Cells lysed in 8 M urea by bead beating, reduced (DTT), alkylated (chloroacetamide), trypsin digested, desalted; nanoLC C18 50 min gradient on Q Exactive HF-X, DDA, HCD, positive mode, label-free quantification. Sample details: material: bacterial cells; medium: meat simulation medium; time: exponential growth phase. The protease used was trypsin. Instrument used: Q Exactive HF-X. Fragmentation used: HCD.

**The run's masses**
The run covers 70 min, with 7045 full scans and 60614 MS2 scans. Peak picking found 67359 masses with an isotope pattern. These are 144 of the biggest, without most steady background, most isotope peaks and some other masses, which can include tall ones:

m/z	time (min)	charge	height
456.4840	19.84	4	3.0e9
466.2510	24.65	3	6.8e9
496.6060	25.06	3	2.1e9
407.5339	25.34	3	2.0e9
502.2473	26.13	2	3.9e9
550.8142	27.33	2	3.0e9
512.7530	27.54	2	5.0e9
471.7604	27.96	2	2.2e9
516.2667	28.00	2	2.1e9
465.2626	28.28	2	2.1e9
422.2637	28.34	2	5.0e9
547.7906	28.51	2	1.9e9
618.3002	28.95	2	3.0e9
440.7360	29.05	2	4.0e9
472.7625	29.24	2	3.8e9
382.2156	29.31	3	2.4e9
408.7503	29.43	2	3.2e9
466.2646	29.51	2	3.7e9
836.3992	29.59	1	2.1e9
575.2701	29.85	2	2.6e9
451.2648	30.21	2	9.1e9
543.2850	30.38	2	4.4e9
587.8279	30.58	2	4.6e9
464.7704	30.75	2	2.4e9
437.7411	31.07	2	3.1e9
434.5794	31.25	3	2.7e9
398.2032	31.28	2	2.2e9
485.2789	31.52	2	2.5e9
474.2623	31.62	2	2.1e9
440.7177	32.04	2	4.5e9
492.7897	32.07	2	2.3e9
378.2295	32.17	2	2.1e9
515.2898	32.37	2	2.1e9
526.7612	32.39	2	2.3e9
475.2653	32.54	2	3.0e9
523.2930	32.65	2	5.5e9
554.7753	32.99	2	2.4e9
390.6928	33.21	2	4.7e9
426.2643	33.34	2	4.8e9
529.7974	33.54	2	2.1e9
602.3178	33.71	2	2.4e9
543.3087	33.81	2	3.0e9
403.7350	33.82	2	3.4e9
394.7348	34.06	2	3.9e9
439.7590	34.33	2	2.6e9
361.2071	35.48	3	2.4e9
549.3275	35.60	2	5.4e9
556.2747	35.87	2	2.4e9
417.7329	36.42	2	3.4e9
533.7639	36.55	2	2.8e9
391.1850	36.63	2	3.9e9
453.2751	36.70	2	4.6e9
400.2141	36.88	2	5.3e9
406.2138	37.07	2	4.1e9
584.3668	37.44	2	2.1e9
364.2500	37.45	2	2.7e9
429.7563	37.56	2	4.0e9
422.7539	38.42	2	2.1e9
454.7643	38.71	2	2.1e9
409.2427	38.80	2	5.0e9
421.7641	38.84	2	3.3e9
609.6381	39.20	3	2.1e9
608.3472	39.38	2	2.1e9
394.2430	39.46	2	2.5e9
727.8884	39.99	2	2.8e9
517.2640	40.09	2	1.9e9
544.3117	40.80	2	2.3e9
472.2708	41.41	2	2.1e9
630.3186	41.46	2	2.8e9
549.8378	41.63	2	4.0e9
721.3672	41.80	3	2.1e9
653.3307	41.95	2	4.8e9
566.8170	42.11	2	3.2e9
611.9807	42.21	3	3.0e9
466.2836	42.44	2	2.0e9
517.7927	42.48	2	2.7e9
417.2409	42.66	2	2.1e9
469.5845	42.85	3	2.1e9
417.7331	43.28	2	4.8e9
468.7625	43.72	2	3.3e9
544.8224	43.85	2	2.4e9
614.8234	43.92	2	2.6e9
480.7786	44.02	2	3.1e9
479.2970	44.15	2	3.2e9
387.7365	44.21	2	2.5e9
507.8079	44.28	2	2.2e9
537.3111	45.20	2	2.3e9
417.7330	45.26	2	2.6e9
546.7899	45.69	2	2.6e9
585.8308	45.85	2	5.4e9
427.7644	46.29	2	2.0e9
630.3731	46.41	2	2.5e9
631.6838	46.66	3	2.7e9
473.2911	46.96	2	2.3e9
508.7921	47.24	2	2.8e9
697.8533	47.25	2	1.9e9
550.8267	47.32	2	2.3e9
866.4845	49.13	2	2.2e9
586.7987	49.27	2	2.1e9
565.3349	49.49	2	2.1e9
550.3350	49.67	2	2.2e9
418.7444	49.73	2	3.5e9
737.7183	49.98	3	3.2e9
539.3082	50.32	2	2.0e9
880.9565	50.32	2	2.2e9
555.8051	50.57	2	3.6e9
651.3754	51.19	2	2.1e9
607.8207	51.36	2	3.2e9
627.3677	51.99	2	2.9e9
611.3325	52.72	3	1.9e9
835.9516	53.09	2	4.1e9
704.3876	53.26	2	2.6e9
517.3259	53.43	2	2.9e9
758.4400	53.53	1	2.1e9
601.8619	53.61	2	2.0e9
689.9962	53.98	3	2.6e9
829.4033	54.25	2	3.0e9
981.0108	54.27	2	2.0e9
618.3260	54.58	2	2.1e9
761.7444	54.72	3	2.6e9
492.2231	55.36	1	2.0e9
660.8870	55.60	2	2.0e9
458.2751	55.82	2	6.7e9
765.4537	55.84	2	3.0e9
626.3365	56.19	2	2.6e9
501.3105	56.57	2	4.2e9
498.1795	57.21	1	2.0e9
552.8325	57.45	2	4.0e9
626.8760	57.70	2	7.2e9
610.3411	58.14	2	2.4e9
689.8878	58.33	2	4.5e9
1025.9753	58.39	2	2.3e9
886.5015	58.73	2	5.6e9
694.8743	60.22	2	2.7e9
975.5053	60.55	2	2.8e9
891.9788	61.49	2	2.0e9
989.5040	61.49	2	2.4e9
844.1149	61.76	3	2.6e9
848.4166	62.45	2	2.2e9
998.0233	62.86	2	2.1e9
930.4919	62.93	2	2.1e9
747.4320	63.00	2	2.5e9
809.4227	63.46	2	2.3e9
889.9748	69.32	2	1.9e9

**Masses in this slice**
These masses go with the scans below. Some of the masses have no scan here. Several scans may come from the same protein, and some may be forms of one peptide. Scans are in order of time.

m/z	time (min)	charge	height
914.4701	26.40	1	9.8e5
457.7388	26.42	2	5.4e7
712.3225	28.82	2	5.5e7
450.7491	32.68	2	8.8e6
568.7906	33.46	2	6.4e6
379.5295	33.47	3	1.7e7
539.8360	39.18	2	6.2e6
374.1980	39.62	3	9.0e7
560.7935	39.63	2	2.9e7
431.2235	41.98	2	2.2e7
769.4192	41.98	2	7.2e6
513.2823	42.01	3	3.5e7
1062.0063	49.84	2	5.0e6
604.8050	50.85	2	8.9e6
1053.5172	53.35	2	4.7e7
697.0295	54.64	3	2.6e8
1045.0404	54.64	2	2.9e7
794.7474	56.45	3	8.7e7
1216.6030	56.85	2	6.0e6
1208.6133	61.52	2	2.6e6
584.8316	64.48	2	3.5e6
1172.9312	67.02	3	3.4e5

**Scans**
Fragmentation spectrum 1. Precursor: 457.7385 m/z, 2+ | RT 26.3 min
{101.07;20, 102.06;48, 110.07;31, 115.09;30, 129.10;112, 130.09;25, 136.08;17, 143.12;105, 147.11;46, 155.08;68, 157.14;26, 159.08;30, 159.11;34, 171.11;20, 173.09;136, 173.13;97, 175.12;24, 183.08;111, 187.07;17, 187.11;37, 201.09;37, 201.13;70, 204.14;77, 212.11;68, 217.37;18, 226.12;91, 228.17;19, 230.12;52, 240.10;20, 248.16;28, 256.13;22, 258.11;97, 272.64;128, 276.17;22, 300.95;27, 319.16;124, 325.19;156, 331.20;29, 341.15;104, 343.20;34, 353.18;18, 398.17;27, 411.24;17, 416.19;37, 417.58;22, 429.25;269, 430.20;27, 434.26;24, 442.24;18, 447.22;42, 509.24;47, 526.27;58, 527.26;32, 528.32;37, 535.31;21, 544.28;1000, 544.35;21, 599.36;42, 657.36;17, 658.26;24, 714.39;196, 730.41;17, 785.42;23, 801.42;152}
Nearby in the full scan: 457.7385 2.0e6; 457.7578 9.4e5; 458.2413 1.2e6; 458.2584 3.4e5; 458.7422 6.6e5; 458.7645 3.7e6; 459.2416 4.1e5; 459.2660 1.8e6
Suggested sequence: EAGLPQDGK
Confidence in the match: 0.99
Source protein: DNA-directed RNA polymerase subunit beta (rpoB, A0A9Q3SW08)
Fragment annotation:
y1	147.11
y2	204.14
y3	319.16
y4	447.22
y5	544.28
y5++	272.64
y6	657.36
y7	714.39
y8	785.42
b2	201.09
b3	258.11
y1-H2O	129.10
y1-NH3	130.09
y2-NH3	187.11
y4-NH3	430.20
y5-H2O	526.27
b2-H2O	183.08
b3-H2O	240.10
b4-H2O	353.18
a1	102.06
a2	173.09
a3	230.12
internal GL-CO	143.12
internal GL	171.11
internal PQ	226.12
internal PQD	341.15
internal PQDG	398.17
imm Q	101.07

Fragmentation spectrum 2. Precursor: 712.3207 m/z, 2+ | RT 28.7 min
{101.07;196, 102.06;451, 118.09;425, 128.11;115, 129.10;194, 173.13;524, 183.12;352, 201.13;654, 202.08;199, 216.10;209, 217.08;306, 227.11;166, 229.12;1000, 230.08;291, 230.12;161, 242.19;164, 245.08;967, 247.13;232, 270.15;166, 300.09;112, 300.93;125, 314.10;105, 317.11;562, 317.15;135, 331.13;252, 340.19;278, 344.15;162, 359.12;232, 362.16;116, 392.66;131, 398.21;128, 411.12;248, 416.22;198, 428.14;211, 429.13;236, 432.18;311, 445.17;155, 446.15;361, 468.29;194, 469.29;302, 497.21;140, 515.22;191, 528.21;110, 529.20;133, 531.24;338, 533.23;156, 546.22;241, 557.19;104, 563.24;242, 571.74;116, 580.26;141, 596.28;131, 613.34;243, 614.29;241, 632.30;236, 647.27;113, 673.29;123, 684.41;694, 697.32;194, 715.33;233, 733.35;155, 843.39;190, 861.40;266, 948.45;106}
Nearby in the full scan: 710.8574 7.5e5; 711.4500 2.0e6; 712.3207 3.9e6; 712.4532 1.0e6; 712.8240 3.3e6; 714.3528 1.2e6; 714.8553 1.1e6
Suggested sequence: VTSQDTTQSNDEV
Confidence in the match: 0.99
Source protein: DNA-directed RNA polymerase subunit beta (rpoB, A0A9Q3SW08)
Fragment annotation:
y1	118.09
y2	247.13
y3	362.16
y5	563.24
b2	201.13
b4	416.22
b5	531.24
b6	632.30
b7	733.35
b8	861.40
y2-H2O	229.12
y3-H2O	344.15
y5-NH3	546.22
y6-H2O	673.29
b2-H2O	183.12
b3-H2O	270.15
b4-H2O	398.21
b6-H2O	614.29
b7-H2O	715.33
a2	173.13
internal SND	317.11
internal TSQ	317.15
internal SQD	331.13
internal NDE	359.12
internal TSQD	432.18
internal QSND	445.17
imm Q	101.07
imm E	102.06

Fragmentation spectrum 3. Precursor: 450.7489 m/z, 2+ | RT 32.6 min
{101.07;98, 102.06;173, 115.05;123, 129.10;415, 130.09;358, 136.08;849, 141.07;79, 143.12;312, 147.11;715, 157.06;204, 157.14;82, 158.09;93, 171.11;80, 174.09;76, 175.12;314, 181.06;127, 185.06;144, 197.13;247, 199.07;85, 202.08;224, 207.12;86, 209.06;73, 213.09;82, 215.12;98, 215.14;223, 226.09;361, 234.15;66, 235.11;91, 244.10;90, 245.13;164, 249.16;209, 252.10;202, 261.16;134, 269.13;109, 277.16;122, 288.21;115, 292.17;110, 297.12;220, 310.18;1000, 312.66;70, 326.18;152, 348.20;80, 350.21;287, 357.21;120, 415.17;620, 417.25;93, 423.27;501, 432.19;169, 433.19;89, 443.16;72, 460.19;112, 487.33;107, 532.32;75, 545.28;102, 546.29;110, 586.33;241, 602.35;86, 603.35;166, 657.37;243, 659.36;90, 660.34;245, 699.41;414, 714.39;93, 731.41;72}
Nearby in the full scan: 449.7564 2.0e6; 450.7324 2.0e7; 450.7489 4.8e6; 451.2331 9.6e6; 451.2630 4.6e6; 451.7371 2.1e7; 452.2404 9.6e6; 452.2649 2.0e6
Suggested sequence: SNPDLLNK
Confidence in the match: 0.95
Source protein: DNA-directed RNA polymerase subunit beta (rpoB, A0A9Q3SW08)
Fragment annotation:
y1	147.11
y2	261.16
y4	487.33
y5	602.35
y6	699.41
y6++	350.21
b2	202.08
y1-H2O	129.10
y1-NH3	130.09
b2-NH3	185.06
a2	174.09

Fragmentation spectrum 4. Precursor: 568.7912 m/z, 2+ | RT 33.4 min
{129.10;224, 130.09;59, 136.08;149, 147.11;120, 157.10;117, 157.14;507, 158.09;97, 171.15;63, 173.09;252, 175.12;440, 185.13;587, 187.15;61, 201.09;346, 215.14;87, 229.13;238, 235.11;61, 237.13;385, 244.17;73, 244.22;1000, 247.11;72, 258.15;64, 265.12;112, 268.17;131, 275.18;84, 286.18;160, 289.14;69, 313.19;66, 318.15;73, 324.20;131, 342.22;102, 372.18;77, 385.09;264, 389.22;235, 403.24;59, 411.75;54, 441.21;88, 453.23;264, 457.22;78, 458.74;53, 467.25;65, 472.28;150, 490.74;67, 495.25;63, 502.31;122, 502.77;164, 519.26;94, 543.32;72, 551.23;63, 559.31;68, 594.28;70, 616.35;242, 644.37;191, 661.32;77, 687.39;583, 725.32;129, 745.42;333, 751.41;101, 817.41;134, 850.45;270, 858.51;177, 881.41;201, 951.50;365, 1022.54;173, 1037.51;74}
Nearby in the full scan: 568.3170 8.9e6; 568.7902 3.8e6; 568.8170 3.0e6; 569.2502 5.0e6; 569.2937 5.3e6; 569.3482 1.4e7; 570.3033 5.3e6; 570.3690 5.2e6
Suggested sequence: VGVGVMHYM[+15.9949]K
Confidence in the match: 0.90
Source protein: DNA-directed RNA polymerase subunit beta (rpoB, A0A9Q3SW08)
Fragment annotation:
y1	147.11
y3	457.22
y4	594.28
y5	725.32
y7	881.41
y7++	441.21
y8++	490.74
y9	1037.51
y9++	519.26
b2	157.10
b4	313.19
y1-NH3	130.09
y5-CH4SO	661.32
y7-CH4SO	817.41
y8-CH4SO++	458.74
a2	129.10
imm Y	136.08
Probably mixed in: IATYANINQK (2+), giving b2 185.13, y2 275.18, b3 286.18, y3 389.22, y4 502.31, y5 616.35, y6 687.39, y7 850.45, y8 951.50, y9 1022.54

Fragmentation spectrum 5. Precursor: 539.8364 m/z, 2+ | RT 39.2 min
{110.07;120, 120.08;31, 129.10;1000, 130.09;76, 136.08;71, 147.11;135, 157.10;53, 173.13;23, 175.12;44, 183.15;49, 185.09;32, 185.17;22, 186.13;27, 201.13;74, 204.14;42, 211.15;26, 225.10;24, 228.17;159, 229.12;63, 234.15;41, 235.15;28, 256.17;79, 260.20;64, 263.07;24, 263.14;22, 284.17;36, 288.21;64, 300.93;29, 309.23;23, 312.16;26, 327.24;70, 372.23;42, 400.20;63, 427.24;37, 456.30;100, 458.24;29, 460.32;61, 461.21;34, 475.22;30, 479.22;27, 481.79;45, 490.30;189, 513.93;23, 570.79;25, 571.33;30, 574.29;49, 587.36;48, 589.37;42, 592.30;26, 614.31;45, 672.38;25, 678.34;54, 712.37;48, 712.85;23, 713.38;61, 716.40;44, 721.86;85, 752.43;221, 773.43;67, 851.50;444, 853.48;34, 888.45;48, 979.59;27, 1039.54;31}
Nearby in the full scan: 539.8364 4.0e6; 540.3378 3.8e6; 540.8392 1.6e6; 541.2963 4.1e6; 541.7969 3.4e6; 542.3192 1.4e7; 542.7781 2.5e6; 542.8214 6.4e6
Suggested sequence: VKVYESIIK
Confidence in the match: 0.99
Source protein: DNA-directed RNA polymerase subunit beta (rpoB, A0A9Q3SW08)
Fragment annotation:
y1	147.11
y2	260.20
y4	460.32
y5	589.37
y6	752.43
y7	851.50
y8	979.59
b2	228.17
b3	327.24
y1-H2O	129.10
y1-NH3	130.09
y8-NH3++	481.79
b2-NH3	211.15
b3-H2O	309.23
internal VYES	479.22
imm Y	136.08

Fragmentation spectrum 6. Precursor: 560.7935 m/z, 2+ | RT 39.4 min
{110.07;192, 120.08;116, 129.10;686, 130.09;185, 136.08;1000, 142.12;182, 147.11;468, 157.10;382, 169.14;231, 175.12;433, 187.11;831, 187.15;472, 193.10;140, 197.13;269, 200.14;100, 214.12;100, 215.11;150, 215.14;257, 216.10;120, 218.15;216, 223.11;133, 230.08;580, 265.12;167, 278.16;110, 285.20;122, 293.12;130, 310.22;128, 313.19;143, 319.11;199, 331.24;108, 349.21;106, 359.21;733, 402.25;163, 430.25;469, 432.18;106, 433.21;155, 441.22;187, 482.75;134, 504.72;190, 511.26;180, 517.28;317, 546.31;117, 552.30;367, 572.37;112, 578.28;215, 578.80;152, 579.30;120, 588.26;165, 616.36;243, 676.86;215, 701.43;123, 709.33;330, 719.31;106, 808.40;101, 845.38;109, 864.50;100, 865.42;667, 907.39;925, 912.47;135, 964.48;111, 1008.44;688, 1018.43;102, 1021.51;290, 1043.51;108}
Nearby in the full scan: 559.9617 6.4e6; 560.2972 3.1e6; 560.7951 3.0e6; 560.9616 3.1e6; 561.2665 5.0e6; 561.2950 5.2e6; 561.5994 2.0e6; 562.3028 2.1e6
Against scan 4, the neutral mass is about 16.00 Da lighter. The peaks in common include scan 4's b2, b4 and y1. Shifted by that mass, divided by the ion's charge: scan 4's y3 to 441.22, y4 to 578.28, y5 to 709.33, y7 to 865.42, y7++ to 433.21.
Suggested sequence: VGVGVMHYMK
Confidence in the match: 0.99
Source protein: DNA-directed RNA polymerase subunit beta (rpoB, A0A9Q3SW08)
Fragment annotation:
y1	147.11
y2	278.16
y3	441.22
y4	578.28
y5	709.33
y6	808.40
y7	865.42
y7++	433.21
y8	964.48
y8++	482.75
y9	1021.51
y9++	511.26
b2	157.10
b4	313.19
y1-NH3	130.09
a2	129.10
a4	285.20
internal GVG	214.12
internal MHY	432.18
imm H	110.07
imm Y	136.08

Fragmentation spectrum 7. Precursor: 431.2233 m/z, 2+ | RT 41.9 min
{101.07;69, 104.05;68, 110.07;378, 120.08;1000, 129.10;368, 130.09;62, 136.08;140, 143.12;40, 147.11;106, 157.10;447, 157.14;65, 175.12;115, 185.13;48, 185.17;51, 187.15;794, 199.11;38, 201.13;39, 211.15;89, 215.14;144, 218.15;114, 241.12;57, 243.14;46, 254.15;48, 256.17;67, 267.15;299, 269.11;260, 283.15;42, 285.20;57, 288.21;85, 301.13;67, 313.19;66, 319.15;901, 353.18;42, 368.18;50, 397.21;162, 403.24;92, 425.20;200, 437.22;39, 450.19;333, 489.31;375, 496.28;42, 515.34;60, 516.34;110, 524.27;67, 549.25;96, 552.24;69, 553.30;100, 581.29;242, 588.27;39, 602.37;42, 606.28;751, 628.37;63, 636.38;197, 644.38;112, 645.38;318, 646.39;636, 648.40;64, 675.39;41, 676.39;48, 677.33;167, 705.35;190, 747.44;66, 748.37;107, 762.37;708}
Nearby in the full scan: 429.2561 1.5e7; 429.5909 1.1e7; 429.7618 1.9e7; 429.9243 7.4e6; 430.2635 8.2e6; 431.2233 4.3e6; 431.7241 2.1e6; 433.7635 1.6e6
Relative to scan 6, the neutral mass is about 259.14 Da lighter. Shared peaks include scan 6's b2 and b4. Moved by the same mass: scan 6's y4 to 319.15 (y2 here), y5 to 450.19 (y3 here), y6 to 549.25 (y4 here), y7 to 606.28 (y5 here), y8 to 705.35 (y6 here).
Suggested sequence: VGVGVMHY
Confidence in the match: 0.99
Source protein: DNA-directed RNA polymerase subunit beta (rpoB, A0A9Q3SW08)
Fragment annotation:
y2	319.15
y3	450.19
y4	549.25
y5	606.28
y6	705.35
y6++	353.18
y7	762.37
b2	157.10
b3	256.17
b4	313.19
y2-H2O	301.13
a2	129.10
a4	285.20
internal VMH	368.18
internal GVMH	425.20
imm M	104.05
imm H	110.07
imm Y	136.08

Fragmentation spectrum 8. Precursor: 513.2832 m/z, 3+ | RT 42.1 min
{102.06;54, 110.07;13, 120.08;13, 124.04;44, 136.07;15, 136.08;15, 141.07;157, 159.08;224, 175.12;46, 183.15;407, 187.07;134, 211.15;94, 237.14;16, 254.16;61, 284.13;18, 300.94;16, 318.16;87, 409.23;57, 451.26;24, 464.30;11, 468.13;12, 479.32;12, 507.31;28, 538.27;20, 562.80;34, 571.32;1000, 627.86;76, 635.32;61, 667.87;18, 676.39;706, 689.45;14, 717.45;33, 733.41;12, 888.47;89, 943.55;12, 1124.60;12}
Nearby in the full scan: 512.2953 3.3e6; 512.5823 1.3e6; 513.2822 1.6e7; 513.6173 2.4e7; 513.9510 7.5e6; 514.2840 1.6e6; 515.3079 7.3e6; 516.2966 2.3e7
Suggested sequence: GEPIPRPGVPESFR
Confidence in the match: 0.99
Source protein: DNA-directed RNA polymerase subunit beta (rpoB, A0A9Q3SW08)
Fragment annotation:
y1	175.12
y3	409.23
y4	538.27
y5	635.32
y5++	318.16
y8	888.47
y10++	571.32
y11++	627.86
y12++	676.39
y12+++	451.26
b2	187.07
b3	284.13
y10-NH3	1124.60
y10-NH3++	562.80
y12-NH3++	667.87
a2	159.08
internal PI-CO	183.15
internal PI	211.15
internal PR	254.16
internal PIPR	464.30
internal PRPGV	507.31
imm E	102.06
imm F	120.08

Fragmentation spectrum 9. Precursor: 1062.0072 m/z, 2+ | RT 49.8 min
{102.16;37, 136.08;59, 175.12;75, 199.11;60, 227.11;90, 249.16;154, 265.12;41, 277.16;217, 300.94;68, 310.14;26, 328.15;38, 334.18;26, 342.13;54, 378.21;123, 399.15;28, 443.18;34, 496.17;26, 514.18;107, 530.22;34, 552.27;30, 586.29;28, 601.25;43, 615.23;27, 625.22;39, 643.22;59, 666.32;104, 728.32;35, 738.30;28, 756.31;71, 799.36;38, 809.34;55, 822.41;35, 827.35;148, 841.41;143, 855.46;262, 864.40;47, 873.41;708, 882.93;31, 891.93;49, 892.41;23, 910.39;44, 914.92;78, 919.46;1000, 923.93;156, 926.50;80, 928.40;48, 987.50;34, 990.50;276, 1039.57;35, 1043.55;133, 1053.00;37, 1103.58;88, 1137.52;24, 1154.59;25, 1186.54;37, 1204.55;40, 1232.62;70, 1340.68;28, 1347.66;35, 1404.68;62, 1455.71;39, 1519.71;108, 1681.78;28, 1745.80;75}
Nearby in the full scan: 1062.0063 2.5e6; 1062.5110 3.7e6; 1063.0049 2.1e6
Suggested sequence: IYTPEN[+0.9840]GDELAPGVNM[+15.9949]MVR
Confidence in the match: 0.50
Other candidates: IYTPEN[+0.9840]GDELAPGVNMM[+15.9949]VR [0.50]
Too few site-determining ions to place the modification firmly.
Source protein: DNA-directed RNA polymerase subunit beta (rpoB, A0A9Q3SW08)
Fragment annotation under the best match:
y1	175.12
y4	552.27
y5	666.32
y7	822.41
y8	919.46
y9	990.50
y10	1103.58
y11	1232.62
y12	1347.66
y13	1404.68
y14	1519.71
y16	1745.80
y16++	873.41
y17++	923.93
b2	277.16
b3	378.21
b11	1204.55
y8-CH4SO	855.46
y9-CH4SO	926.50
y13-CH4SO	1340.68
y14-CH4SO	1455.71
y16-CH4SO++	841.41
y16-H2O++	864.40
y17-CH4SO++	891.93
y17-H2O++	914.92
b5-H2O	586.29
b11-H2O	1186.54
a2	249.16
parent-H2O++	1053.00
internal TP	199.11
internal PE	227.11
internal YT	265.12
internal TPE-H2O	310.14
internal TPE	328.15
internal PEN[+0.9840]	342.13
internal PEN[+0.9840]G	399.15
internal TPEN[+0.9840]	443.18
internal PEN[+0.9840]GD	514.18
internal PEN[+0.9840]GDE	643.22
imm Y	136.08

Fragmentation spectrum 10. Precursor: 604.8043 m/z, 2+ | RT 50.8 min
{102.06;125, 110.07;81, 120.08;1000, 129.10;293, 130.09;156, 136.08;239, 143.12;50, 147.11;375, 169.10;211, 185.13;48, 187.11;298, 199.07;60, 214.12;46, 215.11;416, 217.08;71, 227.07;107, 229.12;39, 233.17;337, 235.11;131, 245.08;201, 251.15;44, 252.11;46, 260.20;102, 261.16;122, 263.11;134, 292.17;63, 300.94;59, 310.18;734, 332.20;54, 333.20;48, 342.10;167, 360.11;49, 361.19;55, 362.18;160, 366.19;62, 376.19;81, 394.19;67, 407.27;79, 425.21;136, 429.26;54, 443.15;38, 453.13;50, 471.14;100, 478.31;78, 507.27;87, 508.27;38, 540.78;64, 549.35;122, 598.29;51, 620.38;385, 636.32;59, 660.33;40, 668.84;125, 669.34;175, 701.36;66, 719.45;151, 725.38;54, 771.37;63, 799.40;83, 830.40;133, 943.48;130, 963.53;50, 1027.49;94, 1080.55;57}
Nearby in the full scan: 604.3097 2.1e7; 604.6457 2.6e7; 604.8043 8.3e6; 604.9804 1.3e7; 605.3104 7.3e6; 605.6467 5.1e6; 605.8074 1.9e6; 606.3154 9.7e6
Suggested sequence: EDDEVAAAFLK selected as M+1
Confidence in the match: 0.99
Source protein: DNA-directed RNA polymerase subunit beta (rpoB, A0A9Q3SW08)
Fragment annotation:
y1	147.11
y2	260.20
y3	407.27
y4	478.31
y5	549.35
y6	620.38
y7	719.45
y9	963.53
b2	245.08
b3	360.11
y1-H2O	129.10
y1-NH3	130.09
b2-H2O	227.07
b3-H2O	342.10
b4-H2O	471.14
a1	102.06
a2	217.08
internal AAA	214.12
internal AFL	332.20
internal AAAF	361.19
imm F	120.08

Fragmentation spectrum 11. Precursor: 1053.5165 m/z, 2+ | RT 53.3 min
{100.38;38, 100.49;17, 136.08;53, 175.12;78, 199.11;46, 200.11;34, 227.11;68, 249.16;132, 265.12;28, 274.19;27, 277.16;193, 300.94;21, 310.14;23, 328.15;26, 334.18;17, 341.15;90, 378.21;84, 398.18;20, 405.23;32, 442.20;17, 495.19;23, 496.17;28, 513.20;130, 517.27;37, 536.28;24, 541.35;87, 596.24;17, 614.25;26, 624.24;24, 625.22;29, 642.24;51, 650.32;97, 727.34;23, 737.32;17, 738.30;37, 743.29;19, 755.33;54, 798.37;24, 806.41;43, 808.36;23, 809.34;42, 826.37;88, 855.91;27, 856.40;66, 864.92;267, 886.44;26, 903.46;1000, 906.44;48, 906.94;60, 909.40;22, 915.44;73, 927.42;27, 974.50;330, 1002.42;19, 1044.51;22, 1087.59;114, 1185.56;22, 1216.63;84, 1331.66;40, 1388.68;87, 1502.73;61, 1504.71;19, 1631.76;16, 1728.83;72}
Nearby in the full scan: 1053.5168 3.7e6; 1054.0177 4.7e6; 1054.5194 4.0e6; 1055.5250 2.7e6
Suggested sequence: IYTPENGDELAPGVNMMVR
Confidence in the match: 0.99
Source protein: DNA-directed RNA polymerase subunit beta (rpoB, A0A9Q3SW08)
Fragment annotation:
y1	175.12
y2	274.19
y3	405.23
y4	536.28
y5	650.32
y7	806.41
y8	903.46
y9	974.50
y10	1087.59
y11	1216.63
y12	1331.66
y13	1388.68
y14	1502.73
y16	1728.83
y16++	864.92
y17++	915.44
b2	277.16
b3	378.21
y8-NH3	886.44
y16-H2O++	855.91
y16-NH3++	856.40
y17-H2O++	906.44
y17-NH3++	906.94
b9-NH3	1002.42
b11-H2O	1185.56
a2	249.16
parent-H2O++	1044.51
internal TP	199.11
internal PE	227.11
internal YT	265.12
internal TPE-H2O	310.14
internal TPE	328.15
internal PEN	341.15
internal TPEN	442.20
internal PENGD	513.20
internal PENGDE	642.24
imm Y	136.08

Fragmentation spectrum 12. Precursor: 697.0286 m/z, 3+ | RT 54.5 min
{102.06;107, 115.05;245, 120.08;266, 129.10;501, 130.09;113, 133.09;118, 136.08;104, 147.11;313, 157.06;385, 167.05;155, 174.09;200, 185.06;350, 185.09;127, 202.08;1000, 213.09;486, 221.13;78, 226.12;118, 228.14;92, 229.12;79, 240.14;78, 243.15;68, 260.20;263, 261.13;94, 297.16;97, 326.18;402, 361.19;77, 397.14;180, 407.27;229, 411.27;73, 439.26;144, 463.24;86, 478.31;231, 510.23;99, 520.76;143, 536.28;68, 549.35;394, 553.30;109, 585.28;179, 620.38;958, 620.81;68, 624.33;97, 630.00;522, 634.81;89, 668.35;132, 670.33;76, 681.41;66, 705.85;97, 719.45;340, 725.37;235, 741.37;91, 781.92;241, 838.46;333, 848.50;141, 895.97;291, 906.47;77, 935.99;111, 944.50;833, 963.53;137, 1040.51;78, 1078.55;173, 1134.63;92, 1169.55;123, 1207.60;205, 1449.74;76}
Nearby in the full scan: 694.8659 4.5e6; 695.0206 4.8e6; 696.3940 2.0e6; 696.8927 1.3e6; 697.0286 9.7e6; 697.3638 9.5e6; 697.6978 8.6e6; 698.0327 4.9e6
Relative to scan 3, the neutral mass is about 1188.58 Da heavier. Shared peaks include scan 3's b2 and y1. Shifted by that mass, divided by the ion's charge: scan 3's y2 to 1449.74 (y13 here), y6++ to 944.50 (y17++ here).
Suggested sequence: SNPDLLNKEDDEVAAAFLK
Confidence in the match: 0.99
Source protein: DNA-directed RNA polymerase subunit beta (rpoB, A0A9Q3SW08)
Fragment annotation:
y1	147.11
y2	260.20
y3	407.27
y4	478.31
y5	549.35
y6	620.38
y7	719.45
y8	848.50
y9	963.53
y10	1078.55
y11	1207.60
y12++	668.35
y13	1449.74
y13++	725.37
y14++	781.92
y15++	838.46
y16++	895.97
y17++	944.50
y17+++	630.00
b2	202.08
y1-H2O	129.10
y1-NH3	130.09
y17-NH3++	935.99
b2-NH3	185.06
b4-NH3	397.14
b5-NH3	510.23
a2	174.09
internal PD-CO	185.09
internal PD	213.09
internal LN	228.14
internal DL	229.12
internal NK	243.15
internal PDL	326.18
internal AAAF	361.19
internal PDLL	439.26
internal PDLLN	553.30
internal PDLLNK	681.41
imm E	102.06
imm F	120.08

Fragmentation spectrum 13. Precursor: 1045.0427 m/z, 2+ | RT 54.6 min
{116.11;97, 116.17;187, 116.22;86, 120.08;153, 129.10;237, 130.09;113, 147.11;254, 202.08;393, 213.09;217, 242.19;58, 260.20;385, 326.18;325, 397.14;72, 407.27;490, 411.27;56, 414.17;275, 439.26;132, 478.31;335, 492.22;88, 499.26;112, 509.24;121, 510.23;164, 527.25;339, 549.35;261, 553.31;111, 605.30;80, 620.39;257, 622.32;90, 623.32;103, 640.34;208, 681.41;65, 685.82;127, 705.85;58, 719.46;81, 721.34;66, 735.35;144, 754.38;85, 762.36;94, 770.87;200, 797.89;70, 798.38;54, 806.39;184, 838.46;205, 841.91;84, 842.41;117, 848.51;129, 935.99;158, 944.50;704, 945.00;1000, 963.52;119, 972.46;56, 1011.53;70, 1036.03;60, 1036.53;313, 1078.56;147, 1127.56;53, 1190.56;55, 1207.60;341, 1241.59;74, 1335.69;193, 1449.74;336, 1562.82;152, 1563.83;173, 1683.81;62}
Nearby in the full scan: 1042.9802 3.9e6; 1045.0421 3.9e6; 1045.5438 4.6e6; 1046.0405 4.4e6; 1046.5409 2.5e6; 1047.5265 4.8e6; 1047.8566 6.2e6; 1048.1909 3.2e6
Same neutral mass as scan 12, in a different charge state and at about the same time. Shared peaks include scan 12's y7, y8, y9, y10, y11, y13, y15++ and y17++.
Suggested sequence: SNPDLLNKEDDEVAAAFLK
Confidence in the match: 0.99
Source protein: DNA-directed RNA polymerase subunit beta (rpoB, A0A9Q3SW08)
Fragment annotation:
y1	147.11
y2	260.20
y3	407.27
y4	478.31
y5	549.35
y6	620.39
y7	719.46
y8	848.51
y9	963.52
y10	1078.56
y11	1207.60
y12	1335.69
y13	1449.74
y14	1562.82
y15++	838.46
y17++	944.50
b2	202.08
b4	414.17
b5	527.25
b6	640.34
b7	754.38
b9	1011.53
b11	1241.59
b12++	685.82
b13++	735.35
b14++	770.87
b15++	806.39
b16++	841.91
y1-H2O	129.10
y1-NH3	130.09
y2-H2O	242.19
y11-NH3	1190.56
y17-NH3++	935.99
b4-NH3	397.14
b5-H2O	509.24
b5-NH3	510.23
b6-H2O	622.32
b6-NH3	623.32
b14-NH3++	762.36
a5	499.26
parent-H2O++	1036.03
parent-NH3++	1036.53
internal PD	213.09
internal PDL	326.18
internal PDLL	439.26
internal PDLLN	553.31
internal PDLLNK	681.41
imm F	120.08
b16++ 13C	842.41
y17++ 13C	945.00
y14 13C	1563.83

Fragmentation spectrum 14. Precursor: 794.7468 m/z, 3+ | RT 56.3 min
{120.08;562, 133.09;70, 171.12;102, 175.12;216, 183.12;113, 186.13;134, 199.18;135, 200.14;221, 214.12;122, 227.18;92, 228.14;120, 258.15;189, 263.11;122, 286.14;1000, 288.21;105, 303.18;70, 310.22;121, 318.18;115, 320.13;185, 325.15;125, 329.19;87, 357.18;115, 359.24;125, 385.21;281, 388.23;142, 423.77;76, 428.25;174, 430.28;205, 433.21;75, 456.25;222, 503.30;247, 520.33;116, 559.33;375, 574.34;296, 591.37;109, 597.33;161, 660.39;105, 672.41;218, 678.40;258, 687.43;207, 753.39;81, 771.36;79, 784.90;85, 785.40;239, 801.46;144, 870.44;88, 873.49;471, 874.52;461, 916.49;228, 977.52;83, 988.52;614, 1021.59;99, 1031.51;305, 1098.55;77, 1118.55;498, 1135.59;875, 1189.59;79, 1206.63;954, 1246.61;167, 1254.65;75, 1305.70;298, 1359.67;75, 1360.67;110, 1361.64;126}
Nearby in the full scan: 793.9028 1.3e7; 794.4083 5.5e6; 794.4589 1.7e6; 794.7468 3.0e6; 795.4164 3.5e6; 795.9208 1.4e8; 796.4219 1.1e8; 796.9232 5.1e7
Suggested sequence: LGIHVASPVFDGASDDEIEAALR
Confidence in the match: 0.99
Source protein: DNA-directed RNA polymerase subunit beta (rpoB, A0A9Q3SW08)
Fragment annotation:
y1	175.12
y2	288.21
y3	359.24
y4	430.28
y5	559.33
y6	672.41
y7	801.46
y8	916.49
y9	1031.51
y10	1118.55
y11	1189.59
y12	1246.61
y13	1361.64
b2	171.12
b5	520.33
b6	591.37
b7	678.40
b8++	388.23
b9	874.52
b10	1021.59
b12++	597.33
b7-H2O	660.39
internal VAS	258.15
internal FDG	320.13
internal IEAA	385.21
imm F	120.08

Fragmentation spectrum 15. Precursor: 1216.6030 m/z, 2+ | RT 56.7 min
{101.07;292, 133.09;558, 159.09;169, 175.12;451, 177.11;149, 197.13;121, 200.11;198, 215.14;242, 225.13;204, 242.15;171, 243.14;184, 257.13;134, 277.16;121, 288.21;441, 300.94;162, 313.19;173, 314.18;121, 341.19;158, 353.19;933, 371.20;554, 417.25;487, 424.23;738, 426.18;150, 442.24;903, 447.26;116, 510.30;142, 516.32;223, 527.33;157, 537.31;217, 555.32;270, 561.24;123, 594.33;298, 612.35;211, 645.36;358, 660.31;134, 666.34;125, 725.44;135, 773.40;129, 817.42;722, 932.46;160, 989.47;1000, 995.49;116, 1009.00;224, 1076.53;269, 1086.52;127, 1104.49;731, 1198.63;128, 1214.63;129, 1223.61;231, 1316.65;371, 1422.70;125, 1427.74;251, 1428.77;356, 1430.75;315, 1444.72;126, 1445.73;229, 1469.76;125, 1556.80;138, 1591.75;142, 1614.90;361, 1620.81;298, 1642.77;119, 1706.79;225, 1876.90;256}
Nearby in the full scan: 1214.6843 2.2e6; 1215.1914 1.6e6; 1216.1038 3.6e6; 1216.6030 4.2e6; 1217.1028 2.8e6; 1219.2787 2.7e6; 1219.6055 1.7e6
Suggested sequence: ELQALGLDM[+15.9949]QVLDGDGDEVELR selected as M+1
Confidence in the match: 0.99
Source protein: DNA-directed RNA polymerase subunit beta (rpoB, A0A9Q3SW08)
Fragment annotation:
y1	175.12
y2	288.21
y3	417.25
y4	516.32
y5	645.36
y7	817.42
y9	989.47
y10	1104.49
y12	1316.65
y13	1444.72
y14	1591.75
y15	1706.79
y18++	995.49
b2	243.14
b3	371.20
b4	442.24
b5	555.32
b6	612.35
b7	725.44
b11	1214.63
y15-CH4SO	1642.77
y20-NH3++	1086.52
b2-H2O	225.13
b3-H2O	353.19
b4-H2O	424.23
b5-H2O	537.31
b6-H2O	594.33
a2	215.14
a5	527.33
internal QA	200.11
internal LQ	242.15
internal LQA	313.19
imm Q	101.07
y13 13C	1445.73

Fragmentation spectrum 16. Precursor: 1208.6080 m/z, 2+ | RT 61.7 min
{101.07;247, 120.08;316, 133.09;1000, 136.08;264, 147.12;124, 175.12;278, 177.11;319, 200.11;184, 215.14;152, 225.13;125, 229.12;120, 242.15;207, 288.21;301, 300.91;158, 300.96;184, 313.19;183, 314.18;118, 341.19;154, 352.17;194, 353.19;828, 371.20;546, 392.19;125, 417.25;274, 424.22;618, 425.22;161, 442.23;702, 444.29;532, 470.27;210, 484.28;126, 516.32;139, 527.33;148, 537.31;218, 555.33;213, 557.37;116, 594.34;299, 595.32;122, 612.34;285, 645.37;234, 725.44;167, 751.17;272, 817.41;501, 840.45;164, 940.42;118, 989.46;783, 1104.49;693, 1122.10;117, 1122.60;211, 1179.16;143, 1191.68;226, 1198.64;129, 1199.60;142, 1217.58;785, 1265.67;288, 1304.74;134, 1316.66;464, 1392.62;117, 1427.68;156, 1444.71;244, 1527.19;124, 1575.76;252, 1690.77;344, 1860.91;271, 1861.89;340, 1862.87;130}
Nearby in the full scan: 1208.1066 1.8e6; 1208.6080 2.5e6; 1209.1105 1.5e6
Suggested sequence: ELQALGLDMQVLDGDGDEVELR selected as M+1
Confidence in the match: 0.99
Source protein: DNA-directed RNA polymerase subunit beta (rpoB, A0A9Q3SW08)
Fragment annotation:
y1	175.12
y2	288.21
y3	417.25
y4	516.32
y5	645.37
y7	817.41
y9	989.46
y10	1104.49
y11	1217.58
y12	1316.66
y13	1444.71
y14	1575.76
y15	1690.77
y17	1860.91
b3	371.20
b4	442.23
b5	555.33
b6	612.34
b7	725.44
b8	840.45
b11	1198.64
y13-NH3	1427.68
b2-H2O	225.13
b3-H2O	353.19
b4-H2O	424.22
b5-H2O	537.31
b6-H2O	594.34
b6-NH3	595.32
a2	215.14
a5	527.33
parent-NH3++	1199.60
internal QA	200.11
internal LD	229.12
internal LQ	242.15
internal LQA	313.19
imm Q	101.07

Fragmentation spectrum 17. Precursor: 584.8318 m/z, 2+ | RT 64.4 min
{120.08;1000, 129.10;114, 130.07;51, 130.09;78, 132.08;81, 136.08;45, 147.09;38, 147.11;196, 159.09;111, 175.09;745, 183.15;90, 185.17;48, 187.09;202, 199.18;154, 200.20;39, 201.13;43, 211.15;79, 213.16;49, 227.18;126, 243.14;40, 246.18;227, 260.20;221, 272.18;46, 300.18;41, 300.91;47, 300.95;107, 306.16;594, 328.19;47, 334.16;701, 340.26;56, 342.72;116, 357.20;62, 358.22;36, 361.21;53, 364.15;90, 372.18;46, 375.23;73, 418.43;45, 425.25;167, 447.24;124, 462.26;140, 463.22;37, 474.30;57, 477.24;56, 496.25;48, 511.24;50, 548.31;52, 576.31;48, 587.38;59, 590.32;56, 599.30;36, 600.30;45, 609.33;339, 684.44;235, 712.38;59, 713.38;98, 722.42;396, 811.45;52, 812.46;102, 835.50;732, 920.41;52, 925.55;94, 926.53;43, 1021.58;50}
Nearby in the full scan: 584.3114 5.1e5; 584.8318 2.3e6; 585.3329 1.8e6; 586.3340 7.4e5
Suggested sequence: FWLIFTDVK
Confidence in the match: 0.99
Source protein: Beta-xylosidase (C122C_1696, A0ABP2B8S2)
Fragment annotation:
y1	147.11
y2	246.18
y3	361.21
y4	462.26
y5	609.33
y6	722.42
y7	835.50
y8	1021.58
b2	334.16
b3	447.24
y1-H2O	129.10
y1-NH3	130.09
a2	306.16
internal LI-CO	199.18
internal LI	227.18
internal WL-CO	272.18
internal WL	300.18
internal FTD	364.15
internal FTDV	463.22
internal IFTD	477.24
imm F	120.08
imm W	159.09

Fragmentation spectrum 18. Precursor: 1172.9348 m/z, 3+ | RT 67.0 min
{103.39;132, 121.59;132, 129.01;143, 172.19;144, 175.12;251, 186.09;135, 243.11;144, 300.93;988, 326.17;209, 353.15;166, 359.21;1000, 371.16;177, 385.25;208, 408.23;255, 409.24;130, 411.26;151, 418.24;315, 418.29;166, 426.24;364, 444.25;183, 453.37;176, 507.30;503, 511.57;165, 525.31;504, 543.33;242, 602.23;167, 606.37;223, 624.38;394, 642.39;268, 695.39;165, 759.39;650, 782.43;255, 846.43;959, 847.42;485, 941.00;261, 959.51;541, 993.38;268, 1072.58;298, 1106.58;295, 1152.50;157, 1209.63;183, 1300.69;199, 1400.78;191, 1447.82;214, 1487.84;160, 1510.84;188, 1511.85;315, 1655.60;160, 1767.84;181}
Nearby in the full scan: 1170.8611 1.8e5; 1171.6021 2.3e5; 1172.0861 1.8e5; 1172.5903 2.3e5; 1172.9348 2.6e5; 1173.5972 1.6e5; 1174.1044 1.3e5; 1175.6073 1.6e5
Suggested sequence: GTVSVVVPEEDMPYMPDGTPIDILLSPM[+15.9949]GVPSR selected as M+2
Confidence in the match: 0.90
Source protein: DNA-directed RNA polymerase subunit beta (rpoB, A0A9Q3SW08)
Fragment annotation:
y1	175.12
y3	359.21
y7	759.39
y8	846.43
y9	959.51
y10	1072.58
y12	1300.69
y14	1510.84
y18++	941.00
b5	444.25
b6	543.33
b7	642.39
y7-CH4SO	695.39
y8-CH4SO	782.43
b5-H2O	426.24
b6-H2O	525.31
b7-H2O	624.38
internal VPE	326.17
internal PDGT	371.16
internal VSVV	385.25
internal LLSP	411.26

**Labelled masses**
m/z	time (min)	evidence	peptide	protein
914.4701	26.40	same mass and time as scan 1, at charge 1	EAGLPQDGK	rpoB
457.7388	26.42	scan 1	EAGLPQDGK	rpoB
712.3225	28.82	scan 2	VTSQDTTQSNDEV	rpoB
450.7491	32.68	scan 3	SNPDLLNK	rpoB
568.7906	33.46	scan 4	VGVGVMHYM[+15.9949]K	rpoB
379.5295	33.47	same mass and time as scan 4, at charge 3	VGVGVMHYM[+15.9949]K	rpoB
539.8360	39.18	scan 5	VKVYESIIK	rpoB
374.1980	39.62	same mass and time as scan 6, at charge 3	VGVGVMHYMK	rpoB
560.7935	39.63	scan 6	VGVGVMHYMK	rpoB
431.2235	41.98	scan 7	VGVGVMHY	rpoB
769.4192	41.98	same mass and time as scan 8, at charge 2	GEPIPRPGVPESFR	rpoB
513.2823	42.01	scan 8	GEPIPRPGVPESFR	rpoB
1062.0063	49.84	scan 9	IYTPEN[+0.9840]GDELAPGVNM[+15.9949]MVR (site uncertain)	rpoB
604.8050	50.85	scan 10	EDDEVAAAFLK selected as M+1	rpoB
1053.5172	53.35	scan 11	IYTPENGDELAPGVNMMVR	rpoB
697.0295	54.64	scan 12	SNPDLLNKEDDEVAAAFLK	rpoB
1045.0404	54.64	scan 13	SNPDLLNKEDDEVAAAFLK	rpoB
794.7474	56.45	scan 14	LGIHVASPVFDGASDDEIEAALR	rpoB
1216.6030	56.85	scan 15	ELQALGLDM[+15.9949]QVLDGDGDEVELR selected as M+1	rpoB
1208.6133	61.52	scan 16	ELQALGLDMQVLDGDGDEVELR selected as M+1	rpoB
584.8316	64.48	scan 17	FWLIFTDVK	Beta-xylosidase (A0ABP2B8S2)
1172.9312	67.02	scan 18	GTVSVVVPEEDMPYMPDGTPIDILLSPM[+15.9949]GVPSR selected as M+2	rpoB

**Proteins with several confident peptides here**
- Scans 1, 2, 3, 4, 5, 6, 7, 8, 9, 10, 11, 12, 13, 14, 15, 16 and 18: 13 peptides of DNA-directed RNA polymerase subunit beta (rpoB, A0A9Q3SW08). These scans cover residues 890-908, 931-963, 981-1012, 1028-1037, 1105-1127, 1132-1153 and 1173-1204 of its 1204 residues.